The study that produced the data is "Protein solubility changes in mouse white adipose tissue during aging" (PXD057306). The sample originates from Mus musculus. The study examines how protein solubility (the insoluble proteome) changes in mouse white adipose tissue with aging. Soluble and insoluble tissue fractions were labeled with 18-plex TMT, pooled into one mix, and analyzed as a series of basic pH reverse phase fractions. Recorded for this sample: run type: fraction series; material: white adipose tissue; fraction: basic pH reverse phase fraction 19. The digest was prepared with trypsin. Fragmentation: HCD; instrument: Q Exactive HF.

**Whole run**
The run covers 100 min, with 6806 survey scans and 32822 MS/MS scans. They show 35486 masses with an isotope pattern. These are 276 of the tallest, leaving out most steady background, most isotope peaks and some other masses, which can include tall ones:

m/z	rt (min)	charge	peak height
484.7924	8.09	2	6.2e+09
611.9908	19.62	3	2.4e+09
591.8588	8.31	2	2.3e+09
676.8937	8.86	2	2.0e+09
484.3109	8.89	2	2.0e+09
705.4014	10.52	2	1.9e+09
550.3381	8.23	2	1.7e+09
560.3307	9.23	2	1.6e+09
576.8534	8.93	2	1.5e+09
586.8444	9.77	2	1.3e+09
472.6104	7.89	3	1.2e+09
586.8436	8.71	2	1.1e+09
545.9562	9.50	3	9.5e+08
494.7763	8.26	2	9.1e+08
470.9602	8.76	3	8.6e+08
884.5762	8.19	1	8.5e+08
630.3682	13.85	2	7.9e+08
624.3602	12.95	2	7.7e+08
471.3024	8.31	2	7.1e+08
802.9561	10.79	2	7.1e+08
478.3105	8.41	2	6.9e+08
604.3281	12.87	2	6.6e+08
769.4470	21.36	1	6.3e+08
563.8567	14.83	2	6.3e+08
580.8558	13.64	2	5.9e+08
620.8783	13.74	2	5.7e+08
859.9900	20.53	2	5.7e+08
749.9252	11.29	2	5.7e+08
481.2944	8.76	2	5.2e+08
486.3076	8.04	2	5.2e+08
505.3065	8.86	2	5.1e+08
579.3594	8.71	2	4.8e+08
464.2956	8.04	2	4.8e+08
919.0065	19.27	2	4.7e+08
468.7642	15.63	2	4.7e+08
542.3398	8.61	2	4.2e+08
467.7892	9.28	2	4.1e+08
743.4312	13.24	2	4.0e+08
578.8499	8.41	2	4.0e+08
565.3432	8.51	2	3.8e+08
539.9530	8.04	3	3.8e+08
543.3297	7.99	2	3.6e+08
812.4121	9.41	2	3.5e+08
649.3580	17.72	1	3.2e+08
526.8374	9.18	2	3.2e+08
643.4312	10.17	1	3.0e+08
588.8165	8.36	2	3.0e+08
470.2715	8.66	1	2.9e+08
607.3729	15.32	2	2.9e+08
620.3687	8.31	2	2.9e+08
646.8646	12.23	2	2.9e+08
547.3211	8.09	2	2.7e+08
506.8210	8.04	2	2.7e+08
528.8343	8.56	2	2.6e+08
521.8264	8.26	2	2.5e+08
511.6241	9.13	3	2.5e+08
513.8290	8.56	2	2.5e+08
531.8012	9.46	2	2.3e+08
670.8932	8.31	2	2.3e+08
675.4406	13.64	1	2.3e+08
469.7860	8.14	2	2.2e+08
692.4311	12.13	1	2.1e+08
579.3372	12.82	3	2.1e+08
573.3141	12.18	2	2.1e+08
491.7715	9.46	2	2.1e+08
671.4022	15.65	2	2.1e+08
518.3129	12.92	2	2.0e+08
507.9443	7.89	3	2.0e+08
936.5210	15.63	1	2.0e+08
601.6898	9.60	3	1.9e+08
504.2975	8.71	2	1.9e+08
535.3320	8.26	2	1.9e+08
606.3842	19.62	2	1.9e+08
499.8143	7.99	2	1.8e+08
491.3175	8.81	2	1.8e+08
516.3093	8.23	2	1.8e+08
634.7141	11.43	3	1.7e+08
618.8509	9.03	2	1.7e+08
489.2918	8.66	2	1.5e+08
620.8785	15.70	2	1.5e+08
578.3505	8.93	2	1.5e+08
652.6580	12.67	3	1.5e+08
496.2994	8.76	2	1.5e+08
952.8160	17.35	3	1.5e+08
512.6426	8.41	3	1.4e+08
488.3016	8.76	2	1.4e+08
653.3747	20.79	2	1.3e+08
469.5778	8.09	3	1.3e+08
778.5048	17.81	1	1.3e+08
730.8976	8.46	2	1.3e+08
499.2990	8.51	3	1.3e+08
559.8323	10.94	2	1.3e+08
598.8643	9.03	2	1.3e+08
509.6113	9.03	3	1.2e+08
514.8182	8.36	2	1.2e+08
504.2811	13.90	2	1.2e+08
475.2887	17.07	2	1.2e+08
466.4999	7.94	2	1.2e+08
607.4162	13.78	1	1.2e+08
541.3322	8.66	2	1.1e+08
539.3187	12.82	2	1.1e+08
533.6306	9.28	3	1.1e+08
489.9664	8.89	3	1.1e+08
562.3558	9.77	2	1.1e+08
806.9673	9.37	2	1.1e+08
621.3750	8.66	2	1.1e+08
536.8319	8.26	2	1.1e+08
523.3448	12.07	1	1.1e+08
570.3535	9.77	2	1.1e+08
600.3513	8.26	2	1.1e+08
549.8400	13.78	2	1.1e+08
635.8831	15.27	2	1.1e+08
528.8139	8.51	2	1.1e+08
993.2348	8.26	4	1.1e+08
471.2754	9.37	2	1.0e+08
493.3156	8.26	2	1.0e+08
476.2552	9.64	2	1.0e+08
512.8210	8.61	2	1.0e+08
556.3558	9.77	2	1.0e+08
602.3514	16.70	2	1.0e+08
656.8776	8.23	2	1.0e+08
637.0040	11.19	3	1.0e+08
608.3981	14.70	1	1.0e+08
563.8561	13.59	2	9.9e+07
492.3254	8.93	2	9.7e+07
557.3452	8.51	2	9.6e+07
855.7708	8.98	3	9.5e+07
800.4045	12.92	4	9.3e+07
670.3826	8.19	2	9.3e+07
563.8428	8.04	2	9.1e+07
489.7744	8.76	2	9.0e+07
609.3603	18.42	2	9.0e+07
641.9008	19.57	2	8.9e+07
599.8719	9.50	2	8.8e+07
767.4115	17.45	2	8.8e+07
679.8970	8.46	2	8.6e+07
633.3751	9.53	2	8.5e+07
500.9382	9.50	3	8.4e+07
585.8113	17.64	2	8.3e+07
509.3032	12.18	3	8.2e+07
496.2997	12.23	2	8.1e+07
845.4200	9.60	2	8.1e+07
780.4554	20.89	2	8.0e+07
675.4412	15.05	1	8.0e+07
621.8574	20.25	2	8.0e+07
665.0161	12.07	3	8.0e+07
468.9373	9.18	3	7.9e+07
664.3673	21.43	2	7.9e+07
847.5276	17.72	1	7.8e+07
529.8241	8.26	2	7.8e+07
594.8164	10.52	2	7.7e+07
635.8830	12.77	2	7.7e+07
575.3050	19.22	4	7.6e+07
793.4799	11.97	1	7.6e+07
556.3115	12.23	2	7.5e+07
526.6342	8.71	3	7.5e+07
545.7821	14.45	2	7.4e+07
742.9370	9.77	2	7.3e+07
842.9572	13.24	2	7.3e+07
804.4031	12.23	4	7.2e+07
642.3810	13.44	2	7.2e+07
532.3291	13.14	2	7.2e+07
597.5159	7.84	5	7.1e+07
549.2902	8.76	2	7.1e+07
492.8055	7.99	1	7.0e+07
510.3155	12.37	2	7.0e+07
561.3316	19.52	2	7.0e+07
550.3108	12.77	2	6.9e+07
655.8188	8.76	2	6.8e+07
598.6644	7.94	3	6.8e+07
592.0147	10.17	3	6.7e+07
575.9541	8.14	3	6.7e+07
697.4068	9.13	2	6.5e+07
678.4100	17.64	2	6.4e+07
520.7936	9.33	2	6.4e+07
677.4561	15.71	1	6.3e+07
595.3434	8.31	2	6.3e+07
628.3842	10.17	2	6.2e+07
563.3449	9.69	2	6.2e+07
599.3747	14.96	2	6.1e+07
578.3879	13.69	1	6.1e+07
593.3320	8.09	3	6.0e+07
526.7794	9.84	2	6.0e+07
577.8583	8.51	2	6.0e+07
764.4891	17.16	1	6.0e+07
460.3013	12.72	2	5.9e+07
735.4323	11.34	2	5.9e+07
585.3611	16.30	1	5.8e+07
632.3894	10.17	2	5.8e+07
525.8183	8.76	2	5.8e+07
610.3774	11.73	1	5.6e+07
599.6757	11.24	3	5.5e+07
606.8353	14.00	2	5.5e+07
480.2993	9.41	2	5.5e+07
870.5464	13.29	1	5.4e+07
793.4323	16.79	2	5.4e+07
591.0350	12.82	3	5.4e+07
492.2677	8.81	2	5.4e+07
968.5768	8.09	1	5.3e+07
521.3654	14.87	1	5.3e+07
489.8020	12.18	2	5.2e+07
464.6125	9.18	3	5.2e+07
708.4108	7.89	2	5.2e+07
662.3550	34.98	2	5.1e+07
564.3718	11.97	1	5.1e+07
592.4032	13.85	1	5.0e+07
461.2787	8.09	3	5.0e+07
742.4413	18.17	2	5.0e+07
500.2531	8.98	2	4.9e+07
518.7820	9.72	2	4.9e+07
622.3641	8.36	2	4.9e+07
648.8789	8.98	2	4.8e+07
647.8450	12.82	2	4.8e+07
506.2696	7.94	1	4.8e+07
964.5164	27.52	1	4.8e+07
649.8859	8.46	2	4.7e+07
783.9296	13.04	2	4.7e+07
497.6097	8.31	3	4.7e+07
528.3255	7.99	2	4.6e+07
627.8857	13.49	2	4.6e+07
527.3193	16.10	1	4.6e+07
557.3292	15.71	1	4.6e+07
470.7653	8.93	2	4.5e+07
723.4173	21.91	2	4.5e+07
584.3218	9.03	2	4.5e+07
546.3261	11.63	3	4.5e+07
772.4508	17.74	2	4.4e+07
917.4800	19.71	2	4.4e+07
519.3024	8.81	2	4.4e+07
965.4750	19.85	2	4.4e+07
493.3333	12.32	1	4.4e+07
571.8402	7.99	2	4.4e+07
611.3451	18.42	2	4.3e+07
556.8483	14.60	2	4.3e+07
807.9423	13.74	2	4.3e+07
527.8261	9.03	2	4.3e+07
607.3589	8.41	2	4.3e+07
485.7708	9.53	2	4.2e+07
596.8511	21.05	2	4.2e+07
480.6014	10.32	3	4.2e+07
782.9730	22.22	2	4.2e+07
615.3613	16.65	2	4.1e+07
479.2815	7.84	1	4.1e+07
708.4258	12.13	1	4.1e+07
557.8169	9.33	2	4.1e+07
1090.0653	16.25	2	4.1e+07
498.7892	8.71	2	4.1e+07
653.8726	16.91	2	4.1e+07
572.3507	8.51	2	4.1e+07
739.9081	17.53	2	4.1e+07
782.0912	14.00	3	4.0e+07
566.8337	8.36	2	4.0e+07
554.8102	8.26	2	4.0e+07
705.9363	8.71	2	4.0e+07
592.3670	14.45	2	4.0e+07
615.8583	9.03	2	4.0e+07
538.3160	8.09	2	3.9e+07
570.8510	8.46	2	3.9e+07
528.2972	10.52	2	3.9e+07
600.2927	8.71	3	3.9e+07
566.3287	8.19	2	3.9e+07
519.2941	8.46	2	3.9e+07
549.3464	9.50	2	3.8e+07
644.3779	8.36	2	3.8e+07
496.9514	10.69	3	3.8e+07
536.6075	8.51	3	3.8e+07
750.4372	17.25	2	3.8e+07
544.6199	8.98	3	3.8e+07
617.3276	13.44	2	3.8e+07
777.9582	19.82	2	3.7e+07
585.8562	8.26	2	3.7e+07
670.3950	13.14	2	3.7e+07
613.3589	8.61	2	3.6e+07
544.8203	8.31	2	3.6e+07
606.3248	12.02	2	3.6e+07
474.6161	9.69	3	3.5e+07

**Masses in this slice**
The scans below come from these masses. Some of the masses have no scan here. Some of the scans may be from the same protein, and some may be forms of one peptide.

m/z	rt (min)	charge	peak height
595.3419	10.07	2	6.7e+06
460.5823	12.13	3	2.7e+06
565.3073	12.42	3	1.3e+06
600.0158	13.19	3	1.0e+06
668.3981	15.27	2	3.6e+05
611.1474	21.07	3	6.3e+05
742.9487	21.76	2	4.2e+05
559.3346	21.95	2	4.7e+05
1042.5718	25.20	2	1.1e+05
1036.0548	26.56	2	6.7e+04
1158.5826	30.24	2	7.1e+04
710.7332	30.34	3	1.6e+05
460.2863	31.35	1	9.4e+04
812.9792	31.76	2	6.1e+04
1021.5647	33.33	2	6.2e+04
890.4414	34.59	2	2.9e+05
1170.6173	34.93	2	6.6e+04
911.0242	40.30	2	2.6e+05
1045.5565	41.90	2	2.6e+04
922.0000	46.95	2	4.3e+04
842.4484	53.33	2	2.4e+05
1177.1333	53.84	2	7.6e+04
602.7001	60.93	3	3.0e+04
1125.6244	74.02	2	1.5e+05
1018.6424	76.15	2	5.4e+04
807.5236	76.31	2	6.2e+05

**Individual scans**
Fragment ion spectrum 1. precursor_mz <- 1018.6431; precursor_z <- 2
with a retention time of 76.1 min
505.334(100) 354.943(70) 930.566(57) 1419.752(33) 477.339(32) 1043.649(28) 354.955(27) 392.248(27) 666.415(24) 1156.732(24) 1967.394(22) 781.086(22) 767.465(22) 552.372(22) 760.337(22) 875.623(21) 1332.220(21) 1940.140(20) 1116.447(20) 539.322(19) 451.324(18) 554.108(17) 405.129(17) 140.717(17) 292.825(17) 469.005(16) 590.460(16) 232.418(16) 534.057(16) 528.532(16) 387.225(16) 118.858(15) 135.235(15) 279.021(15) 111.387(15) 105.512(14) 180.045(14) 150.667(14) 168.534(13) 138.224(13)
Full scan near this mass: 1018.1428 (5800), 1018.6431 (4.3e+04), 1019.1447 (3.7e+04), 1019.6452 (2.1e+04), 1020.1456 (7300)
Peak labels:
m/z 505.334: b2+
m/z 930.566: b6+
m/z 477.339: a2+
m/z 1043.649: b7+
m/z 392.248: b1+
m/z 666.415: y3+
m/z 1156.732: b8+
m/z 767.465: y4+
m/z 552.372: y2+
m/z 539.322: int(PSLQI)
m/z 451.324: y1+
Shortlist:
1. (+304.21)-SLPSLQILLTNTK(+304.21): confident, 99%

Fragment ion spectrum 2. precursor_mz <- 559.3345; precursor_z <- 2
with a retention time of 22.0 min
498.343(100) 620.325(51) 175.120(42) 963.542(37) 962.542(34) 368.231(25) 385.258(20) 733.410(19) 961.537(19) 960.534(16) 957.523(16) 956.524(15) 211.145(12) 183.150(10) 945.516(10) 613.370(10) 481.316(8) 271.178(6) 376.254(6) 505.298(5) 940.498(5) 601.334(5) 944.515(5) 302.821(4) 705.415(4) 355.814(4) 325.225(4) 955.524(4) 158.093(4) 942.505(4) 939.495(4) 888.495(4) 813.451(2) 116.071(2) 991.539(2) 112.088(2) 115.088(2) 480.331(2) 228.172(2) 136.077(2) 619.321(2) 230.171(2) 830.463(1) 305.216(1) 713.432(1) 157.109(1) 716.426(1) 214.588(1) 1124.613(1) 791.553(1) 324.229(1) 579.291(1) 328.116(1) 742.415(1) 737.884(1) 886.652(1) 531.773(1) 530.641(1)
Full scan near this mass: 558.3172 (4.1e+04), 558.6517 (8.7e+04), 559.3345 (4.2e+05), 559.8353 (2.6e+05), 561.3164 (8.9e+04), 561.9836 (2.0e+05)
Peak labels:
m/z 498.343: y4+
m/z 620.325: b3+
m/z 175.120: y1+
m/z 368.231: y3-NH3+
m/z 385.258: y3+
m/z 733.410: b4+
m/z 211.145: int(LP)
m/z 183.150: int(LP-CO)
m/z 613.370: y5+
m/z 481.316: y4-NH3+
m/z 271.178: y2-NH3+
m/z 376.254: b1+
m/z 505.298: b2+
m/z 705.415: a4+
m/z 158.093: y1-NH3+
m/z 112.088: imm(R-NH3)
m/z 480.331: y4-H2O+
m/z 830.463: b5+
m/z 305.216: whole tag
m/z 157.109: y1-H2O+
m/z 324.229: int(LPL)
m/z 742.415: y6+
Shortlist:
1. (+304.21)-AEDLPLR: confident, 99%

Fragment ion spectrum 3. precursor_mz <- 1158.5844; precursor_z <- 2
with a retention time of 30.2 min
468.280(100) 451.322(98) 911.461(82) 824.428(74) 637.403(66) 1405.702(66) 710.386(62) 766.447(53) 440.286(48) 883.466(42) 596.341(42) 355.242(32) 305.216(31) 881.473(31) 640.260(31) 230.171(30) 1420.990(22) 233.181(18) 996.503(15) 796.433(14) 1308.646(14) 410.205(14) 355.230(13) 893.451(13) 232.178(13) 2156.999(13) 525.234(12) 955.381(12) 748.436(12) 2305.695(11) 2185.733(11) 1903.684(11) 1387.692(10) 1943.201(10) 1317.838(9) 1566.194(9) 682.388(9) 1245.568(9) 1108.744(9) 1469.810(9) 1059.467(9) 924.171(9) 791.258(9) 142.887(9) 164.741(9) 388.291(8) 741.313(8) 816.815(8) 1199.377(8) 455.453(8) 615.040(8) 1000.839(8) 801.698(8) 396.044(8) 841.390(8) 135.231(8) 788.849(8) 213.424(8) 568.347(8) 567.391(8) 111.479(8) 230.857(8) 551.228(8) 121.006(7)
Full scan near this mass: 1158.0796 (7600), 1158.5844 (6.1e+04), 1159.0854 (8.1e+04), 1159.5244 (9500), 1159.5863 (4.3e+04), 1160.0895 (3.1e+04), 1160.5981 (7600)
Peak labels:
m/z 468.280: b1+
m/z 451.322: y1+
m/z 911.461: b5+
m/z 824.428: b4+
m/z 637.403: y2+
m/z 1405.702: y9+
m/z 710.386: b3+
m/z 766.447: y3+
m/z 440.286: a1+
m/z 883.466: a5+
m/z 596.341: b2+
m/z 305.216: whole tag
m/z 881.473: y4+
m/z 640.260: int(PPTNDD)
m/z 996.503: y5+
m/z 796.433: a4+
m/z 1308.646: y8+
m/z 410.205: int(PPTN)
m/z 893.451: b5-H2O+
m/z 525.234: int(PPTND)
m/z 748.436: y3-H2O+
m/z 1387.692: y9-H2O+
m/z 682.388: a3+
m/z 568.347: a2+
Shortlist:
1. (+304.21)-YQNNSPPTNDDEWK(+304.21): confident, 99%

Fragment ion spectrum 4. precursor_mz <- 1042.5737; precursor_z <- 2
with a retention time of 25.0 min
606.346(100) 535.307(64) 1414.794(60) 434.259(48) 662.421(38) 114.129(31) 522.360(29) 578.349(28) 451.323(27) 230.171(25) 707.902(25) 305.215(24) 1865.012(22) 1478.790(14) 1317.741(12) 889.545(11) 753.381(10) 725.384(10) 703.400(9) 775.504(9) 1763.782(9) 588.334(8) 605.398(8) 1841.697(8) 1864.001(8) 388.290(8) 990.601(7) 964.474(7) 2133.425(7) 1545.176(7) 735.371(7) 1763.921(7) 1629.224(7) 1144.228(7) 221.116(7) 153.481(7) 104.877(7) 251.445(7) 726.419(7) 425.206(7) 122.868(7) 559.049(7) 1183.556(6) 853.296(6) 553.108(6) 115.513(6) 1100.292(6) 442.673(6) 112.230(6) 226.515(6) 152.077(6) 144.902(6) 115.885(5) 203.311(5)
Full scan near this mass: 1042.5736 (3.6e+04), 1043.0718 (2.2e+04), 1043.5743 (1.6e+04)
Peak labels:
m/z 606.346: b3+
m/z 535.307: b2+
m/z 1414.794: y11-CH4SO+
m/z 434.259: b1+
m/z 662.421: y4-CH4SO+
m/z 522.360: y2+
m/z 578.349: a3+
m/z 451.323: y1+
m/z 305.215: whole tag
m/z 1478.790: y11+
m/z 1317.741: y10-CH4SO+
m/z 889.545: y6-CH4SO+
m/z 703.400: b4+
m/z 775.504: y5-CH4SO+
m/z 588.334: b3-H2O+
m/z 605.398: y3-CH4SO+
m/z 990.601: y7-CH4SO+
m/z 726.419: y4+
m/z 425.206: int(PPTE)
Shortlist:
1. (+304.21)-ETAPPTETNLGM(+15.99)AK(+304.21): confident, 99%

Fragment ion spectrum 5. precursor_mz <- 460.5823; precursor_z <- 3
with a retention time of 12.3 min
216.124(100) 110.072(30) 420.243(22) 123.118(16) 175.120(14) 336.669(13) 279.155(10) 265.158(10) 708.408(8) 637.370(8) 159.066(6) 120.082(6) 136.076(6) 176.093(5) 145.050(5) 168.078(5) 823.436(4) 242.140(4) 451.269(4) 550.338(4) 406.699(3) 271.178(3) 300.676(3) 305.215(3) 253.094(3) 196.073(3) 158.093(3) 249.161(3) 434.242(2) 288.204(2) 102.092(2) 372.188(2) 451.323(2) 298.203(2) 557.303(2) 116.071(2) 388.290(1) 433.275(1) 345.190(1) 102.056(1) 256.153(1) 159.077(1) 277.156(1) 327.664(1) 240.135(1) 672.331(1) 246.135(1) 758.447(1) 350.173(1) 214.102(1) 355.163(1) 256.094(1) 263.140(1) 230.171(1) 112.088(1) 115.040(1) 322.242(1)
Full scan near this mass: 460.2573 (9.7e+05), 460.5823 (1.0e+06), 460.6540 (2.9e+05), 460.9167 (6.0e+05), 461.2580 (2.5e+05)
Peak labels:
m/z 110.072: imm(H)
m/z 420.243: b1+
m/z 175.120: y1+
m/z 336.669: b3++
m/z 279.155: b2++
m/z 708.408: y6+
m/z 637.370: y5+
m/z 136.076: imm(Y)
m/z 823.436: y7+
m/z 451.269: y3+
m/z 550.338: y4+
m/z 406.699: b5-H2O++
m/z 271.178: y2-NH3+
m/z 305.215: whole tag
m/z 253.094: int(HD)
m/z 158.093: y1-NH3+
m/z 249.161: int(YL-CO)
m/z 434.242: y3-NH3+
m/z 288.204: y2+
m/z 372.188: b4++
m/z 557.303: b2+
m/z 159.077: int(AS)
m/z 277.156: int(YL)
m/z 327.664: b3-H2O++
m/z 672.331: b3+
m/z 350.173: int(SVY)
m/z 263.140: int(VY)
m/z 112.088: imm(R-NH3)
Shortlist:
1. (+304.21)-DHDASVYLR: confident, 99%

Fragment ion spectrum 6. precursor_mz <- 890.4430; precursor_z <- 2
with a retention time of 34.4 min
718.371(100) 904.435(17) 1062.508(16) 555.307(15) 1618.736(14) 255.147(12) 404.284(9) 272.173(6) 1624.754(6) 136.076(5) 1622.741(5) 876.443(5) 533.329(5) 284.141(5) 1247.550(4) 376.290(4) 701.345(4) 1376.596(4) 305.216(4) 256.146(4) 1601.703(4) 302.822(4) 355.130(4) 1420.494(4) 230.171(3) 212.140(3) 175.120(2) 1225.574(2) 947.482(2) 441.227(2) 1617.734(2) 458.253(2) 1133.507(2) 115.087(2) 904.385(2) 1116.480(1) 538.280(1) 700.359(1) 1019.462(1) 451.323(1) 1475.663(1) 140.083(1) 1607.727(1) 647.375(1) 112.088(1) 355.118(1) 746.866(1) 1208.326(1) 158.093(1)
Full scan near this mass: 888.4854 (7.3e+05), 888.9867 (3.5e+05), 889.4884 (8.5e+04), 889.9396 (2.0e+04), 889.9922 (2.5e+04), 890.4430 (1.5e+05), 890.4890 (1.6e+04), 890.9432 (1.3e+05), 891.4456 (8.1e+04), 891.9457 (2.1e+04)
Peak labels:
m/z 718.371: y5+
m/z 904.435: y7+
m/z 1062.508: b7+
m/z 555.307: y4+
m/z 255.147: y2-NH3+
m/z 404.284: b1+
m/z 272.173: y2+
m/z 136.076: imm(Y)
m/z 876.443: b5+
m/z 533.329: b2+
m/z 284.141: int(PW)
m/z 1247.550: y10+
m/z 376.290: a1+
m/z 701.345: y5-NH3+
m/z 1376.596: y11+
m/z 305.216: whole tag
m/z 256.146: int(PW-CO)
m/z 175.120: y1+
m/z 1225.574: b8+
m/z 947.482: b6+
m/z 441.227: y3-NH3+
m/z 458.253: y3+
m/z 1133.507: y9+
m/z 1116.480: y9-NH3+
m/z 538.280: y4-NH3+
m/z 1019.462: y8+
m/z 647.375: b3+
m/z 112.088: imm(R-NH3)
m/z 158.093: y1-NH3+
Shortlist:
1. (+304.21)-VENNDADYPWPR: confident, 99%

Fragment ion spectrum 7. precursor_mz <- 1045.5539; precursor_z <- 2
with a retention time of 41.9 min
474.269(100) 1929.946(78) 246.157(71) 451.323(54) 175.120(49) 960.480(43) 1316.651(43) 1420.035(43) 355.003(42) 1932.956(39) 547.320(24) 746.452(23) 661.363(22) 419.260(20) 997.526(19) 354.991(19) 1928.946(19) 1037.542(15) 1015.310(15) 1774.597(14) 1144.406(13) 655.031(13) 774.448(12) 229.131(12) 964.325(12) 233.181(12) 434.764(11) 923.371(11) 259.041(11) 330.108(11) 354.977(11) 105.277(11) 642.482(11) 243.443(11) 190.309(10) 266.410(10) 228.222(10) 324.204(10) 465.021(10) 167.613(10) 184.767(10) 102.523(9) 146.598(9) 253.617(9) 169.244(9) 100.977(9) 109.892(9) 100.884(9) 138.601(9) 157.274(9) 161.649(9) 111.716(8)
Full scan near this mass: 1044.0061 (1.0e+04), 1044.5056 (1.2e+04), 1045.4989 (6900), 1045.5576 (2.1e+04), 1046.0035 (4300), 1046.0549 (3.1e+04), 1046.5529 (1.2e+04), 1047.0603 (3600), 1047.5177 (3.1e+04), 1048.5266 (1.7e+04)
Peak labels:
m/z 474.269: y4+
m/z 246.157: y2+
m/z 175.120: y1+
m/z 960.480: y9+
m/z 1316.651: y12+
m/z 547.320: b2+
m/z 746.452: a4+
m/z 661.363: b3+
m/z 419.260: b1+
m/z 774.448: b4+
m/z 229.131: y2-NH3+
Shortlist:
1. (+304.21)-NQNINLENSLGDVEAR: confident, 99%

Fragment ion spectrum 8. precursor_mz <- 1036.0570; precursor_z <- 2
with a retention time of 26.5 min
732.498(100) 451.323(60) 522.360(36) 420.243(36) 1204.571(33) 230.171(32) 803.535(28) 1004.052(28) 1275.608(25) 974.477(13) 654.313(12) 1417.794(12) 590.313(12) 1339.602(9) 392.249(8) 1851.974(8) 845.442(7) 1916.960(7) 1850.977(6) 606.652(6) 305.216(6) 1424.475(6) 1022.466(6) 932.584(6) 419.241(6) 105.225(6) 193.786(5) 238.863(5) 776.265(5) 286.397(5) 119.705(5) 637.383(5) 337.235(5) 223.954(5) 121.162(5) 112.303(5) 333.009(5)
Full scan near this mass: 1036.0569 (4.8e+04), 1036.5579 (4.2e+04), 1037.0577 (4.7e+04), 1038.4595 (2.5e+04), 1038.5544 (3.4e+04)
Peak labels:
m/z 732.498: y4+
m/z 451.323: y1+
m/z 522.360: y2+
m/z 420.243: b1+
m/z 1204.571: b9-CH4SO+
m/z 803.535: y5+
m/z 1004.052: precursor-CH4SO++
m/z 1275.608: b10-CH4SO+
m/z 974.477: b7-CH4SO+
m/z 654.313: b3+
m/z 1417.794: y11+
m/z 590.313: b3-CH4SO+
m/z 1339.602: b10+
m/z 392.249: a1+
m/z 845.442: b6-CH4SO+
m/z 305.216: whole tag
m/z 932.584: y6+
Shortlist:
1. (+304.21)-DM(+15.99)SPSAETEAPLAK(+304.21): confident, 99%

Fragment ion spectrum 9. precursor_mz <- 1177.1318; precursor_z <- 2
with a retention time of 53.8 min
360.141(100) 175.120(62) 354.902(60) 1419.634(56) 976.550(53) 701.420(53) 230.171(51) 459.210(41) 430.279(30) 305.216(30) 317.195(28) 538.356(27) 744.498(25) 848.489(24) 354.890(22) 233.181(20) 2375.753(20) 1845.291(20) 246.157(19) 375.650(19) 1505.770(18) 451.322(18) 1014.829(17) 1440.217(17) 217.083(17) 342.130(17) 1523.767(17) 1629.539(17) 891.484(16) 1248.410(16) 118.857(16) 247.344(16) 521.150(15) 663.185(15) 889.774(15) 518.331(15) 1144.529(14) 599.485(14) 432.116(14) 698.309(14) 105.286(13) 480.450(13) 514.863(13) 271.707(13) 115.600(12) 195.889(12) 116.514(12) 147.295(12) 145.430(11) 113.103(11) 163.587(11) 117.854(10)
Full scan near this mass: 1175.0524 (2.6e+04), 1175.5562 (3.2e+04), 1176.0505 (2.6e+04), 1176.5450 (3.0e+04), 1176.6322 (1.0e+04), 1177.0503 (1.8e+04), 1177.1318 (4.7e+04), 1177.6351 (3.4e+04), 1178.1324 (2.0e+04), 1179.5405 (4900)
Peak labels:
m/z 360.141: b3+
m/z 976.550: y5+
m/z 701.420: y3+
m/z 459.210: b4+
m/z 305.216: whole tag
m/z 538.356: y2+
m/z 848.489: y4+
m/z 1505.770: b10+
m/z 451.322: y1+
m/z 342.130: b3-H2O+
m/z 891.484: y9++
Shortlist:
1. (+42.01)-TSEVIEDEK(+304.21)QFYSK(+304.21): confident, 99%

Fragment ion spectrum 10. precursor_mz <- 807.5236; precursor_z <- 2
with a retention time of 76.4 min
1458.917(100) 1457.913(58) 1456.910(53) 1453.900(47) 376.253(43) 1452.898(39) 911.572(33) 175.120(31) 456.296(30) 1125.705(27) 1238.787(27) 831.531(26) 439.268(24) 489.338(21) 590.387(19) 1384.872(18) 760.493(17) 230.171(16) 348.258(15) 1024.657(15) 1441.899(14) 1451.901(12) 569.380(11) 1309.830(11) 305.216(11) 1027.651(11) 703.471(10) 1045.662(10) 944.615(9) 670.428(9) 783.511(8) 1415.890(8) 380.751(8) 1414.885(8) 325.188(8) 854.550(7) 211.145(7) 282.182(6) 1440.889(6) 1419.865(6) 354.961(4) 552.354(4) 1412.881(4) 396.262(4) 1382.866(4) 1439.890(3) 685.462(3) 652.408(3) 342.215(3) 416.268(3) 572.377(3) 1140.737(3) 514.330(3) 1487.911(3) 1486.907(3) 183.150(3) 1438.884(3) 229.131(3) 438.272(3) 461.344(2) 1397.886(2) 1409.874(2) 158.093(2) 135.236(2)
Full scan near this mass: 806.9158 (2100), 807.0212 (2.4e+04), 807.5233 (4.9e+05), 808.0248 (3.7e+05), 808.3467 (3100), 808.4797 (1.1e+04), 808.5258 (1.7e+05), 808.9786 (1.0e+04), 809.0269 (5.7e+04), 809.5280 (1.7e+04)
Peak labels:
m/z 376.253: b1+
m/z 911.572: y9+
m/z 175.120: y1+
m/z 456.296: y4+
m/z 1125.705: y11+
m/z 1238.787: y12+
m/z 831.531: b6+
m/z 439.268: y4-NH3+
m/z 489.338: b2+
m/z 590.387: b3+
m/z 760.493: b5+
m/z 348.258: a1+
m/z 1024.657: y10+
m/z 569.380: y5+
m/z 305.216: whole tag
m/z 1027.651: b8-H2O+
m/z 703.471: b4+
m/z 1045.662: b8+
m/z 944.615: b7+
m/z 670.428: y6+
m/z 783.511: y7+
m/z 854.550: y8+
m/z 211.145: int(LP)
m/z 282.182: int(PLA)
m/z 552.354: y5-NH3+
m/z 685.462: b4-H2O+
m/z 342.215: y3-NH3+
m/z 572.377: b3-H2O+
m/z 1140.737: b9-H2O+
m/z 183.150: int(LP-CO)
m/z 229.131: y2-NH3+
m/z 461.344: a2+
m/z 158.093: y1-NH3+
Shortlist:
1. (+304.21)-ALTLGALTLPLAR: confident, 99%

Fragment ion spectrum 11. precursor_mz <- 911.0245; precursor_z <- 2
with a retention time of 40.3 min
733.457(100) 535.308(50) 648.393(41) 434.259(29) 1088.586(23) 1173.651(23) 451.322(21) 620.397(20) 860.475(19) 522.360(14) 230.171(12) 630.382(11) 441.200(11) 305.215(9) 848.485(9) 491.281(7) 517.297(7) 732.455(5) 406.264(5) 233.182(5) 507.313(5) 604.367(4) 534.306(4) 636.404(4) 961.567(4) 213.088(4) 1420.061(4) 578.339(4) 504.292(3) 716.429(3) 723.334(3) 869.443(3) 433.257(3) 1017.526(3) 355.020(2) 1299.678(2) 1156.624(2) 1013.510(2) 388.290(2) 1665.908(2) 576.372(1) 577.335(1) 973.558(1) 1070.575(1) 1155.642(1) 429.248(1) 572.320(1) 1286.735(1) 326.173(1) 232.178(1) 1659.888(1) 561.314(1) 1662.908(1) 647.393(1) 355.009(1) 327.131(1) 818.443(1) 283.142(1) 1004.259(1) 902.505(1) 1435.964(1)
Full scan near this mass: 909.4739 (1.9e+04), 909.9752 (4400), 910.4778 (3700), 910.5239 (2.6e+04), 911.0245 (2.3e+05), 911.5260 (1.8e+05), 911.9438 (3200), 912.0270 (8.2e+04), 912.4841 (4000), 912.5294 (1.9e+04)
Peak labels:
m/z 733.457: y4+
m/z 535.308: b2+
m/z 648.393: b3+
m/z 434.259: b1+
m/z 1088.586: b7+
m/z 1173.651: y8+
m/z 451.322: y1+
m/z 620.397: a3+
m/z 860.475: b5+
m/z 522.360: y2+
m/z 630.382: b3-H2O+
m/z 441.200: int(PDID)
m/z 305.215: whole tag
m/z 848.485: y5+
m/z 517.297: b2-H2O+
m/z 406.264: a1+
m/z 507.313: a2+
m/z 636.404: y3+
m/z 961.567: y6+
m/z 213.088: int(PD)
m/z 716.429: y4-NH3+
m/z 1299.678: b9+
m/z 1156.624: y8-NH3+
m/z 973.558: b6+
m/z 1070.575: b7-H2O+
m/z 1155.642: y8-H2O+
m/z 1286.735: y9+
m/z 326.173: int(IPD)
m/z 327.131: int(DPN)
m/z 283.142: int(PNA)
m/z 902.505: precursor-NH3++
Shortlist:
1. (+304.21)-ETIPDIDPNAK(+304.21): confident, 99%

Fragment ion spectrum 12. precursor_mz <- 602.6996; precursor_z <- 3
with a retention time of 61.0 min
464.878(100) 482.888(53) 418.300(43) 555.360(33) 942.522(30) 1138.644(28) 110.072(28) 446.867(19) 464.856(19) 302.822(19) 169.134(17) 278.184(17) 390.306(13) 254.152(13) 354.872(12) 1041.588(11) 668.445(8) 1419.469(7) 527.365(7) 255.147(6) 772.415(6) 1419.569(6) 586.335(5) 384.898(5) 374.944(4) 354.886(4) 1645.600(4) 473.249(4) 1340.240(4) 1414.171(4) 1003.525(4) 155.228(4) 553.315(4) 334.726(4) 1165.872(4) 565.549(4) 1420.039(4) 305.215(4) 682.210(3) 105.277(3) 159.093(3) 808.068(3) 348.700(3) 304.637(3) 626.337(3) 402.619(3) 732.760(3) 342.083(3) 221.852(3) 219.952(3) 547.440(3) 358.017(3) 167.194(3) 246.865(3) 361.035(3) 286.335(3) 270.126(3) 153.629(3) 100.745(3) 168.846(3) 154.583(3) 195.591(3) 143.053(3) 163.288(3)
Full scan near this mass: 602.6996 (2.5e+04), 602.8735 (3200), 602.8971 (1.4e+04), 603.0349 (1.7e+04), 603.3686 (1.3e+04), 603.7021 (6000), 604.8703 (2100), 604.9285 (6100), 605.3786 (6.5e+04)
Peak labels:
m/z 418.300: b1+
m/z 555.360: b2+
m/z 942.522: y8+
m/z 1138.644: y10+
m/z 110.072: imm(H)
m/z 278.184: b2++
m/z 390.306: a1+
m/z 254.152: int(PVG)
m/z 1041.588: y9+
m/z 668.445: b3+
m/z 527.365: a2+
m/z 255.147: y2-NH3+
m/z 772.415: y6+
m/z 586.335: y5+
m/z 473.249: y4+
m/z 553.315: int(PVGLW)
m/z 334.726: b3++
m/z 305.215: whole tag
m/z 159.093: imm(W)
Shortlist:
1. (+304.21)-LHLPVGLWINSPR: confident, 99%

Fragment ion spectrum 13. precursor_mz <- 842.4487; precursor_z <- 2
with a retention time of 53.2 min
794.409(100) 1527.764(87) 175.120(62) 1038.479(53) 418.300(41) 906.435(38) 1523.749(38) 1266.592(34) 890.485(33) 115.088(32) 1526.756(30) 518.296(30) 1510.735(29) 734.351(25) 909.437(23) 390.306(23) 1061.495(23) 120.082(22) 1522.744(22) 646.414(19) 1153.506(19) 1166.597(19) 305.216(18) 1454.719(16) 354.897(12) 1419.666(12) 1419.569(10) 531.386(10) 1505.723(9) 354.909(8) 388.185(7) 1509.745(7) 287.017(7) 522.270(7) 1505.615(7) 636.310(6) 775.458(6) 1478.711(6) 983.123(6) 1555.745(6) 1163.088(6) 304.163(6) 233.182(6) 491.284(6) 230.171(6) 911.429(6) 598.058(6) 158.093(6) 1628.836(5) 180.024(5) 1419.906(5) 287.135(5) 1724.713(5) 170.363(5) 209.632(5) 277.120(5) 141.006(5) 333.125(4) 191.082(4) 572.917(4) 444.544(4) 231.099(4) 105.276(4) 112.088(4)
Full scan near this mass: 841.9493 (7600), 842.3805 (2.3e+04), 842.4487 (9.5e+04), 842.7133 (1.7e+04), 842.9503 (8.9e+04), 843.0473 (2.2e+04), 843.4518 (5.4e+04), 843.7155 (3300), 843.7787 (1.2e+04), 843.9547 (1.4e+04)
Peak labels:
m/z 794.409: y6+
m/z 175.120: y1+
m/z 1038.479: y8+
m/z 418.300: b1+
m/z 1266.592: y10+
m/z 890.485: b5+
m/z 518.296: y4+
m/z 909.437: y7+
m/z 390.306: a1+
m/z 120.082: imm(F)
m/z 646.414: b3+
m/z 1153.506: y9+
m/z 1166.597: b7+
m/z 305.216: whole tag
m/z 531.386: b2+
m/z 388.185: y3-NH3+
m/z 775.458: b4+
m/z 304.163: y2+
m/z 158.093: y1-NH3+
m/z 287.135: y2-NH3+
m/z 277.120: int(FE)
m/z 231.099: int(TE)
m/z 112.088: imm(R-NH3)
Shortlist:
1. (+304.21)-IIDEDFELTER: confident, 99%

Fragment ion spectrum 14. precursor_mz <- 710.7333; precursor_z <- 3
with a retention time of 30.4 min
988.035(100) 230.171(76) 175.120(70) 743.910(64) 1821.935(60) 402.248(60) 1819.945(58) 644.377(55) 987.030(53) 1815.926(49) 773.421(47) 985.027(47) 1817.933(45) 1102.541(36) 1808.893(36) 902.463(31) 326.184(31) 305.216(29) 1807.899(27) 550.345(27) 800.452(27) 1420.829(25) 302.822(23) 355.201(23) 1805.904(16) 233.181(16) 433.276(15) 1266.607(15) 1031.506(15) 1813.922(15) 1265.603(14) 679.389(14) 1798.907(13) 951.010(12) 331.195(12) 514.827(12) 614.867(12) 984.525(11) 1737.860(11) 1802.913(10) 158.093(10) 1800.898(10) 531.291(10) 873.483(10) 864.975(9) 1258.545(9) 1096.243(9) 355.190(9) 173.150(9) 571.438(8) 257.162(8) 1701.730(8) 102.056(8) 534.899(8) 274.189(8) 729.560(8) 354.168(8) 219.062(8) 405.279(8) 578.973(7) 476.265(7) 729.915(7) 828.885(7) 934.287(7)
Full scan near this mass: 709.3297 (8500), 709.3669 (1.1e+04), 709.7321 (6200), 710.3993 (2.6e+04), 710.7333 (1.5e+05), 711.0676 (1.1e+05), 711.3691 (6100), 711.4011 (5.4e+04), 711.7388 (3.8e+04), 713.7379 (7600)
Peak labels:
m/z 175.120: y1+
m/z 743.910: b7++
m/z 402.248: y3+
m/z 644.377: y5+
m/z 773.421: y6+
m/z 1102.541: y9+
m/z 902.463: y7+
m/z 305.216: whole tag
m/z 550.345: b4++
m/z 800.452: b8++
m/z 433.276: b1+
m/z 1266.607: y10+ M+1
m/z 1031.506: y8+
m/z 1265.603: y10+
m/z 679.389: b6++
m/z 514.827: b3++
m/z 614.867: b5++
m/z 158.093: y1-NH3+
m/z 531.291: y4+
m/z 864.975: b9++
m/z 257.162: y2-NH3+
m/z 102.056: imm(E)
m/z 274.189: y2+
m/z 405.279: a1+
Shortlist:
1. (+304.21)-QK(+304.21)YAEEELEQVR: confident, 99%

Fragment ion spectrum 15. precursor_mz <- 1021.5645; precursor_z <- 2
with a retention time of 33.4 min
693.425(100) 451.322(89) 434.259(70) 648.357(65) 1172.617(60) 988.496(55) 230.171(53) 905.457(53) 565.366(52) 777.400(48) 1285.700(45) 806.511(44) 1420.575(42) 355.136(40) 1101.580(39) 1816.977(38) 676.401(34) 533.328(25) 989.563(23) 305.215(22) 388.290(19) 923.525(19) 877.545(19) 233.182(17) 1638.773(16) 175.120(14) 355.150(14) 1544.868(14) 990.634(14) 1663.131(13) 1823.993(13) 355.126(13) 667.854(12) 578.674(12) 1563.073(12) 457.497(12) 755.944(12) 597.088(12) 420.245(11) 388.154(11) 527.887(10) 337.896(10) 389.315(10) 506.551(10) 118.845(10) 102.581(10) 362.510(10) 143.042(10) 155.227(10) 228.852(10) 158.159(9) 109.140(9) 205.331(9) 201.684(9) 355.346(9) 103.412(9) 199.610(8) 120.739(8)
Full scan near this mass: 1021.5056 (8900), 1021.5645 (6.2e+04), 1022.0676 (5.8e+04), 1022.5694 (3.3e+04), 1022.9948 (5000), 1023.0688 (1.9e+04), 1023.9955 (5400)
Peak labels:
m/z 693.425: y3+
m/z 451.322: y1+
m/z 434.259: b1+
m/z 648.357: b3+
m/z 1172.617: b8-CH4SO+
m/z 988.496: b6-CH4SO+
m/z 905.457: b5+
m/z 565.366: y2+
m/z 777.400: b4+
m/z 1285.700: b9-CH4SO+
m/z 806.511: y4+
m/z 1101.580: b7-CH4SO+
m/z 676.401: y3-NH3+
m/z 533.328: b2+
m/z 989.563: precursor-CH4SO++
m/z 305.215: whole tag
m/z 877.545: y5+
m/z 1544.868: y11-CH4SO+
m/z 990.634: y6+
Shortlist:
1. (+304.21)-EVDEQM(+15.99)LAIQNK(+304.21): confident, 99%

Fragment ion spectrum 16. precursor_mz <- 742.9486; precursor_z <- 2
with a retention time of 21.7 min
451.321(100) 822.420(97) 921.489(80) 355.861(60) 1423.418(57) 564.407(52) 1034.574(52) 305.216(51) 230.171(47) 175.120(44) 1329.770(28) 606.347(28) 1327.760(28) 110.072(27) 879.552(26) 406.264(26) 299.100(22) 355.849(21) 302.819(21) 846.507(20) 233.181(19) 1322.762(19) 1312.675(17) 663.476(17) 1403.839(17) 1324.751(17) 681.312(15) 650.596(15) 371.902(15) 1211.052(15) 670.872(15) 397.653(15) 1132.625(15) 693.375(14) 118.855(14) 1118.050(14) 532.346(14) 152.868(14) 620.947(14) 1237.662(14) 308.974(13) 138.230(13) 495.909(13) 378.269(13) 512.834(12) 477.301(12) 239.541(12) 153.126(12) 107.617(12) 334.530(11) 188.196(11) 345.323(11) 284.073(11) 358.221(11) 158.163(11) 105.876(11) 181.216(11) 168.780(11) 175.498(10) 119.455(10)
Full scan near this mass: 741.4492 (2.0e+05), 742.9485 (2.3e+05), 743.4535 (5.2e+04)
Peak labels:
m/z 451.321: y1+
m/z 822.420: b5+
m/z 921.489: b6+
m/z 564.407: y2+
m/z 1034.574: b7+
m/z 305.216: whole tag
m/z 606.347: b3+
m/z 879.552: y5+
m/z 406.264: b1+
m/z 663.476: y3+
m/z 693.375: b4+
m/z 378.269: a1+
m/z 477.301: b2+
Shortlist:
1. (+304.21)-TAESEVLK(+304.21): confident, 99%

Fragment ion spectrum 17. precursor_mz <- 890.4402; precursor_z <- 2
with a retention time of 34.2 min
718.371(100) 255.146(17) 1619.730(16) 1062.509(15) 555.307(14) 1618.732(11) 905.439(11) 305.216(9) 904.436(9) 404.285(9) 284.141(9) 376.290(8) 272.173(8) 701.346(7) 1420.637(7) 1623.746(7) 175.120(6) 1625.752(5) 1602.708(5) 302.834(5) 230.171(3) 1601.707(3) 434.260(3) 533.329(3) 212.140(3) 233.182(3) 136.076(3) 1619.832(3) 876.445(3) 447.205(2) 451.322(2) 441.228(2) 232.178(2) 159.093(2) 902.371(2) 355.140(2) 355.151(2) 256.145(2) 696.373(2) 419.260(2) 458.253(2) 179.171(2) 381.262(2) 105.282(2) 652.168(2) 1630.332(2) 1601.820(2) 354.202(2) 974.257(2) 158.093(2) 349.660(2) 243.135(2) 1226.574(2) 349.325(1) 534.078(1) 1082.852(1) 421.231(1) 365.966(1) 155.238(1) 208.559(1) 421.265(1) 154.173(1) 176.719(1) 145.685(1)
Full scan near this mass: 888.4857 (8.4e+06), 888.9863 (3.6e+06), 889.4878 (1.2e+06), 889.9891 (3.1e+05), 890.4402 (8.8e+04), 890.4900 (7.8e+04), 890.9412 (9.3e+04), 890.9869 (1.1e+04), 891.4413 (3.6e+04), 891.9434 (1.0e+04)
Same precursor as scan 6 and at about the same time. The peaks in common include scan 6's b5+, b7+, y1+, y2+, y3+, y4+, y5+ and y7+.
Peak labels:
m/z 718.371: y5+
m/z 255.146: y2-NH3+
m/z 1062.509: b7+
m/z 555.307: y4+
m/z 305.216: whole tag
m/z 904.436: y7+
m/z 404.285: b1+
m/z 284.141: int(PW)
m/z 376.290: a1+
m/z 272.173: y2+
m/z 701.346: y5-NH3+
m/z 175.120: y1+
m/z 533.329: b2+
m/z 136.076: imm(Y)
m/z 876.445: b5+
m/z 447.205: int(YPW)
m/z 441.228: y3-NH3+
m/z 159.093: imm(W)
m/z 256.145: int(PW-CO)
m/z 458.253: y3+
m/z 158.093: y1-NH3+
Shortlist:
1. (+304.21)-VENNDADYPWPR: confident, 99%

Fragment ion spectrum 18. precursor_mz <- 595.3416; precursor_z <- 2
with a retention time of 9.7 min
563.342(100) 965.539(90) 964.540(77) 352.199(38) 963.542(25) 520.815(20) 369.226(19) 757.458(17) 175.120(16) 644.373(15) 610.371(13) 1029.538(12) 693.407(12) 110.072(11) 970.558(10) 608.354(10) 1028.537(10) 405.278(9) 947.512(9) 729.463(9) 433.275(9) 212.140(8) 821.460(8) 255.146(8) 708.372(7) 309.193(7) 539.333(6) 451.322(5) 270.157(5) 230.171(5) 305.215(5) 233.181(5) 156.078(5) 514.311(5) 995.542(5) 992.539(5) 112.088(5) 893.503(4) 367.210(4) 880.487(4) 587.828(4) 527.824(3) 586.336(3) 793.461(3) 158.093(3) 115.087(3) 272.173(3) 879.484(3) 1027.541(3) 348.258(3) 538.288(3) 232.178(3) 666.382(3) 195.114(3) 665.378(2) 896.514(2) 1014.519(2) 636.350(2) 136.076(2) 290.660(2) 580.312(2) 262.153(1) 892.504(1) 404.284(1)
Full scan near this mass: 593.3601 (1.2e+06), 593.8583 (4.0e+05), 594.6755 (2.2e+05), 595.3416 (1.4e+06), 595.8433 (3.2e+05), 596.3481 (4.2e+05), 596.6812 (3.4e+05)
Peak labels:
m/z 563.342: precursor-CH4SO++
m/z 352.199: y3-NH3+
m/z 369.226: y3+
m/z 757.458: b5-CH4SO+
m/z 175.120: y1+
m/z 644.373: b4-CH4SO+
m/z 610.371: y6+
m/z 693.407: y7-CH4SO+
m/z 405.278: a1+
m/z 433.275: b1+
m/z 821.460: b5+
m/z 255.146: y2-NH3+
m/z 708.372: b4+
m/z 539.333: y5+
m/z 305.215: whole tag
m/z 112.088: imm(R-NH3)
m/z 586.336: precursor-H2O++
m/z 793.461: a5+
m/z 158.093: y1-NH3+
m/z 272.173: y2+
m/z 580.312: b2+
Shortlist:
1. (+304.21)-QM(+15.99)AGLPPR: confident, 99%

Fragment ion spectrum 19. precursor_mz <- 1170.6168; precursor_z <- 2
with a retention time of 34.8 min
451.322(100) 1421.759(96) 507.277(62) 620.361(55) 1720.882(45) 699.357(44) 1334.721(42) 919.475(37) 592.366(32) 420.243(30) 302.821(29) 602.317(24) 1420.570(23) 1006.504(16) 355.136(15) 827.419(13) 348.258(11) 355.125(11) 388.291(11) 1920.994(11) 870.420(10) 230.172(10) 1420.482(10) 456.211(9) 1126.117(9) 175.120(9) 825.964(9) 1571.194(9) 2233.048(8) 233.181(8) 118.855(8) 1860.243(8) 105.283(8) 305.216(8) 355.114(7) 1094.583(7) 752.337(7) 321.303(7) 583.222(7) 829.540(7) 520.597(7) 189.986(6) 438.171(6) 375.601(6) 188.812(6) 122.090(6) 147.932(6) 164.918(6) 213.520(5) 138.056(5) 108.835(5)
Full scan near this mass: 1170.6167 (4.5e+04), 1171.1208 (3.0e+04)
Peak labels:
m/z 1421.759: y13+
m/z 507.277: b2+
m/z 620.361: b3+
m/z 1720.882: y16+
m/z 699.357: y6+
m/z 1334.721: y12+
m/z 919.475: b6+
m/z 592.366: a3+
m/z 420.243: b1+
m/z 1006.504: b7+
m/z 827.419: y7+
m/z 1920.994: y18+
m/z 175.120: y1+
m/z 305.216: whole tag
Shortlist:
1. (+304.21)-DSLPSDSPPITVQPQANNR: probable, 90%

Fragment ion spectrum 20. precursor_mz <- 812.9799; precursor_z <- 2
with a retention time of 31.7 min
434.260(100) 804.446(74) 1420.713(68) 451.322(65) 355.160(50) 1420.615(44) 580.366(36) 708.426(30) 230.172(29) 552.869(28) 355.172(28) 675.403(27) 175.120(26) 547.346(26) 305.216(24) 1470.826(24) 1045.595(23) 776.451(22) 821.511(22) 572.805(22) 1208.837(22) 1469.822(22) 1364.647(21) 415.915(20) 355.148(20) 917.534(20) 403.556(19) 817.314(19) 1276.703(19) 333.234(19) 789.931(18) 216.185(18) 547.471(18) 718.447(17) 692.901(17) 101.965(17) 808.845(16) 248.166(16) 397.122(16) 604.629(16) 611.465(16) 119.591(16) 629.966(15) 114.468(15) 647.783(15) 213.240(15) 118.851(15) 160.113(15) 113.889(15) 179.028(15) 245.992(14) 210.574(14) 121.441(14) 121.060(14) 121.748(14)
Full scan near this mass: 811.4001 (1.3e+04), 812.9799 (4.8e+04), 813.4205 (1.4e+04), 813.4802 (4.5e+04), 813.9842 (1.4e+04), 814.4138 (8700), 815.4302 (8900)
Peak labels:
m/z 434.260: b1+
m/z 804.446: b4+
m/z 451.322: y1+
m/z 580.366: y2+
m/z 708.426: y3+
m/z 675.403: b3+
m/z 547.346: b2+
m/z 305.216: whole tag
m/z 1045.595: b6+
m/z 776.451: a4+
m/z 821.511: y4+
m/z 917.534: b5+
Shortlist:
1. (+304.21)-ELQELQEK(+304.21): confident, 99%

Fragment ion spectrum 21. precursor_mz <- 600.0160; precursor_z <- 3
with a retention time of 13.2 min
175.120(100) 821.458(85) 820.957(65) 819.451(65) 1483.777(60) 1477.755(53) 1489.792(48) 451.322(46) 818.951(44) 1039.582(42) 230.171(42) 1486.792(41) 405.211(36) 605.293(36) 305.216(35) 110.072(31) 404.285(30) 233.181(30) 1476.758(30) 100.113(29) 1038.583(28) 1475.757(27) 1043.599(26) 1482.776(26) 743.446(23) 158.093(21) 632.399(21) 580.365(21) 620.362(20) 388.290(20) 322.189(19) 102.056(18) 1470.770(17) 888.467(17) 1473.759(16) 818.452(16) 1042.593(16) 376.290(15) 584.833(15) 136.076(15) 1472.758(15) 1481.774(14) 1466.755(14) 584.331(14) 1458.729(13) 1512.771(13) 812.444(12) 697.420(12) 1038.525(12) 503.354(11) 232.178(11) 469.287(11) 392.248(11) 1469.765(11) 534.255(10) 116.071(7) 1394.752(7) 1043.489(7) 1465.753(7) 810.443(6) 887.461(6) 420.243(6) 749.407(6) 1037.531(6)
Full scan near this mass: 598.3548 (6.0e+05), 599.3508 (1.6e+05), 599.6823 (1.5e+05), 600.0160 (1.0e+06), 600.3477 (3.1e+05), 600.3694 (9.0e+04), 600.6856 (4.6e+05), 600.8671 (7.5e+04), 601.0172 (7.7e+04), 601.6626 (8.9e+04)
Peak labels:
m/z 175.120: y1+
m/z 405.211: y3+
m/z 605.293: y5+
m/z 305.216: whole tag
m/z 404.285: b1+
m/z 158.093: y1-NH3+
m/z 632.399: b3+
m/z 102.056: imm(E)
m/z 376.290: a1+
m/z 697.420: b7++
m/z 503.354: b2+
m/z 534.255: y4+
m/z 1394.752: y9+
Shortlist:
1. (+304.21)-VVEK(+304.21)EAETER: confident, 99%

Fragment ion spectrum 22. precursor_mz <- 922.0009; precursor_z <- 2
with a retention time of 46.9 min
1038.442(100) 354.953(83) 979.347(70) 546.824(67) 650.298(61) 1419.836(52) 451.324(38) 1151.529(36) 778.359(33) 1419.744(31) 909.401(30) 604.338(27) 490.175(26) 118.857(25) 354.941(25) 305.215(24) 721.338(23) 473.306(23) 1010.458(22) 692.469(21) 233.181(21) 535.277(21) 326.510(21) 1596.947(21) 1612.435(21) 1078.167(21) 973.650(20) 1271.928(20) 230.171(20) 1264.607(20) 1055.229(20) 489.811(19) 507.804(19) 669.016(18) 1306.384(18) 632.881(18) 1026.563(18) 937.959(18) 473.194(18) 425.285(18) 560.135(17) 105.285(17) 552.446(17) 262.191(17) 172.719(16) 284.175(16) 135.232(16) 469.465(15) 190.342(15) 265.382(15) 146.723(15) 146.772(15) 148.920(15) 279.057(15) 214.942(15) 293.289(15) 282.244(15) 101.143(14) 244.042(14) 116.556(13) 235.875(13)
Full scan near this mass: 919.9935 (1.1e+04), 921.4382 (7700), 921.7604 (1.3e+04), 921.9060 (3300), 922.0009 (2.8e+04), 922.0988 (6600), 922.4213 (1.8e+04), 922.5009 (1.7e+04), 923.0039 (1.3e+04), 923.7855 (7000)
Peak labels:
m/z 1038.442: b7+
m/z 650.298: b3+
m/z 451.324: y1+
m/z 1151.529: b8+
m/z 778.359: b5+
m/z 909.401: b6+
m/z 305.215: whole tag
m/z 721.338: b4+
m/z 692.469: y3+
m/z 535.277: b2+
m/z 1264.607: b9+
Shortlist:
1. (+304.21)-DDDAGMELLQK(+304.21): confident, 99%

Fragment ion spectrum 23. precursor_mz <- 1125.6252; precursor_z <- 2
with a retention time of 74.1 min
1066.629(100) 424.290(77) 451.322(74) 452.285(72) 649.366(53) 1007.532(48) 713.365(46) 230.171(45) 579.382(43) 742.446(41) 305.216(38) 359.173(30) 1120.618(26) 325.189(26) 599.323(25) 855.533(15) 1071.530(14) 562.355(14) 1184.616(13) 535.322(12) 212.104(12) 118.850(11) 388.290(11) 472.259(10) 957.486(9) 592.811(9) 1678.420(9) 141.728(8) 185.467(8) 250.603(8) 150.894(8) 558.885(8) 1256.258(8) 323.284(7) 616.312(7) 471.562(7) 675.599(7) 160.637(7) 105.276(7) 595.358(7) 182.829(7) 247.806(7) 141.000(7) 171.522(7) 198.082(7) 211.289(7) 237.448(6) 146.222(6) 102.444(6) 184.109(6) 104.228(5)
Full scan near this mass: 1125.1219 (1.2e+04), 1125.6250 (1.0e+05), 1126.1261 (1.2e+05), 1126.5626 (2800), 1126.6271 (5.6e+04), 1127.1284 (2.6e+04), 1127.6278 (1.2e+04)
Peak labels:
m/z 1066.629: y6+
m/z 424.290: a1+
m/z 451.322: y1+
m/z 452.285: b1+
m/z 649.366: b3-CH4SO+
m/z 1007.532: b6-CH4SO+
m/z 713.365: b3+
m/z 579.382: y2+
m/z 742.446: y3+
m/z 305.216: whole tag
m/z 359.173: int(NPF)
m/z 1120.618: b7-CH4SO+
m/z 325.189: int(NLP)
m/z 599.323: b2+
m/z 855.533: y4+
m/z 1071.530: b6+
m/z 562.355: y2-NH3+
m/z 1184.616: b7+
m/z 535.322: b2-CH4SO+
m/z 212.104: int(NP)
m/z 472.259: int(PFNL)
m/z 957.486: b5+
m/z 616.312: int(PNLYQ)
m/z 184.109: int(NP-CO)
Shortlist:
1. (+304.21)-FM(+15.99)NPFNLPNLYQK(+304.21): confident, 99%

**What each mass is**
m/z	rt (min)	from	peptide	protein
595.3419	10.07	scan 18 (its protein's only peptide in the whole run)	(+304.21)-QM(+15.99)AGLPPR	Mfap5 (rests on one peptide)
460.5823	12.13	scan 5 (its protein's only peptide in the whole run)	(+304.21)-DHDASVYLR	Sardh (rests on one peptide)
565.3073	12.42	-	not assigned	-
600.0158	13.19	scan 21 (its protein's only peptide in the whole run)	(+304.21)-VVEK(+304.21)EAETER	Erlin1 (or a close relative) (rests on one peptide)
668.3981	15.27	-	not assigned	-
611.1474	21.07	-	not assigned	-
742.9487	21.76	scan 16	(+304.21)-TAESEVLK(+304.21)	Evpl
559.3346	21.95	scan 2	(+304.21)-AEDLPLR	Esyt1
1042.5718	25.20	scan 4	(+304.21)-ETAPPTETNLGM(+15.99)AK(+304.21)	Map4
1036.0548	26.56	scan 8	(+304.21)-DM(+15.99)SPSAETEAPLAK(+304.21)	Map4
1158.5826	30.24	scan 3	(+304.21)-YQNNSPPTNDDEWK(+304.21)	Upk1b
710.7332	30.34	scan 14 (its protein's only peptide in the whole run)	(+304.21)-QK(+304.21)YAEEELEQVR	Stim1 (rests on one peptide)
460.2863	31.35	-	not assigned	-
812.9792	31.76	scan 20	(+304.21)-ELQELQEK(+304.21)	Evpl
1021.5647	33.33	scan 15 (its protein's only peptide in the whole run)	(+304.21)-EVDEQM(+15.99)LAIQNK(+304.21)	Tubb6 (rests on one peptide)
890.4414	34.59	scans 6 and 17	(+304.21)-VENNDADYPWPR	Upk1b
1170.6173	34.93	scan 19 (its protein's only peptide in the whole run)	(+304.21)-DSLPSDSPPITVQPQANNR	Avl9 (rests on one peptide)
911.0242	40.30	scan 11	(+304.21)-ETIPDIDPNAK(+304.21)	Copa
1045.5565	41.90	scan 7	(+304.21)-NQNINLENSLGDVEAR	Krt18 (or a close relative)
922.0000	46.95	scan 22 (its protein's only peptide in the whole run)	(+304.21)-DDDAGMELLQK(+304.21)	Mmp3 (rests on one peptide)
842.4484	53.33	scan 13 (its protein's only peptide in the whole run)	(+304.21)-IIDEDFELTER	Mylk (rests on one peptide)
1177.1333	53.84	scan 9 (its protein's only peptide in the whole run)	(+42.01)-TSEVIEDEK(+304.21)QFYSK(+304.21)	Ntmt1 (rests on one peptide)
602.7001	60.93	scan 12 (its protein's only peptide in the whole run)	(+304.21)-LHLPVGLWINSPR	Rasip1 (rests on one peptide)
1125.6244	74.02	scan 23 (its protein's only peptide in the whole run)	(+304.21)-FM(+15.99)NPFNLPNLYQK(+304.21)	Stip1 (rests on one peptide)
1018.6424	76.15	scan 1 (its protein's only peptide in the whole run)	(+304.21)-SLPSLQILLTNTK(+304.21)	Mvk (rests on one peptide)
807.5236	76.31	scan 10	(+304.21)-ALTLGALTLPLAR	Esyt1

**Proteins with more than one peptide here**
- Scans 2 and 10: 2 peptides of Extended synaptotagmin-1 (Esyt1, Q3U7R1). These scans cover residues 541-553 and 794-800 of its 1092 residues.
- Scans 3, 6 and 17: 2 peptides of Uroplakin-1b (Upk1b, Q9Z2C6). These scans cover residues 129-142 and 177-188 of its 260 residues.
- Scans 4 and 8: 2 peptides of Microtubule-associated protein 4 (Map4, P27546). These scans cover residues 459-472 and 515-528 of its 1125 residues.
- Scans 16 and 20: 2 peptides of Envoplakin (Evpl, Q9D952). These scans cover residues 912-919 and 1173-1180 of its 2035 residues.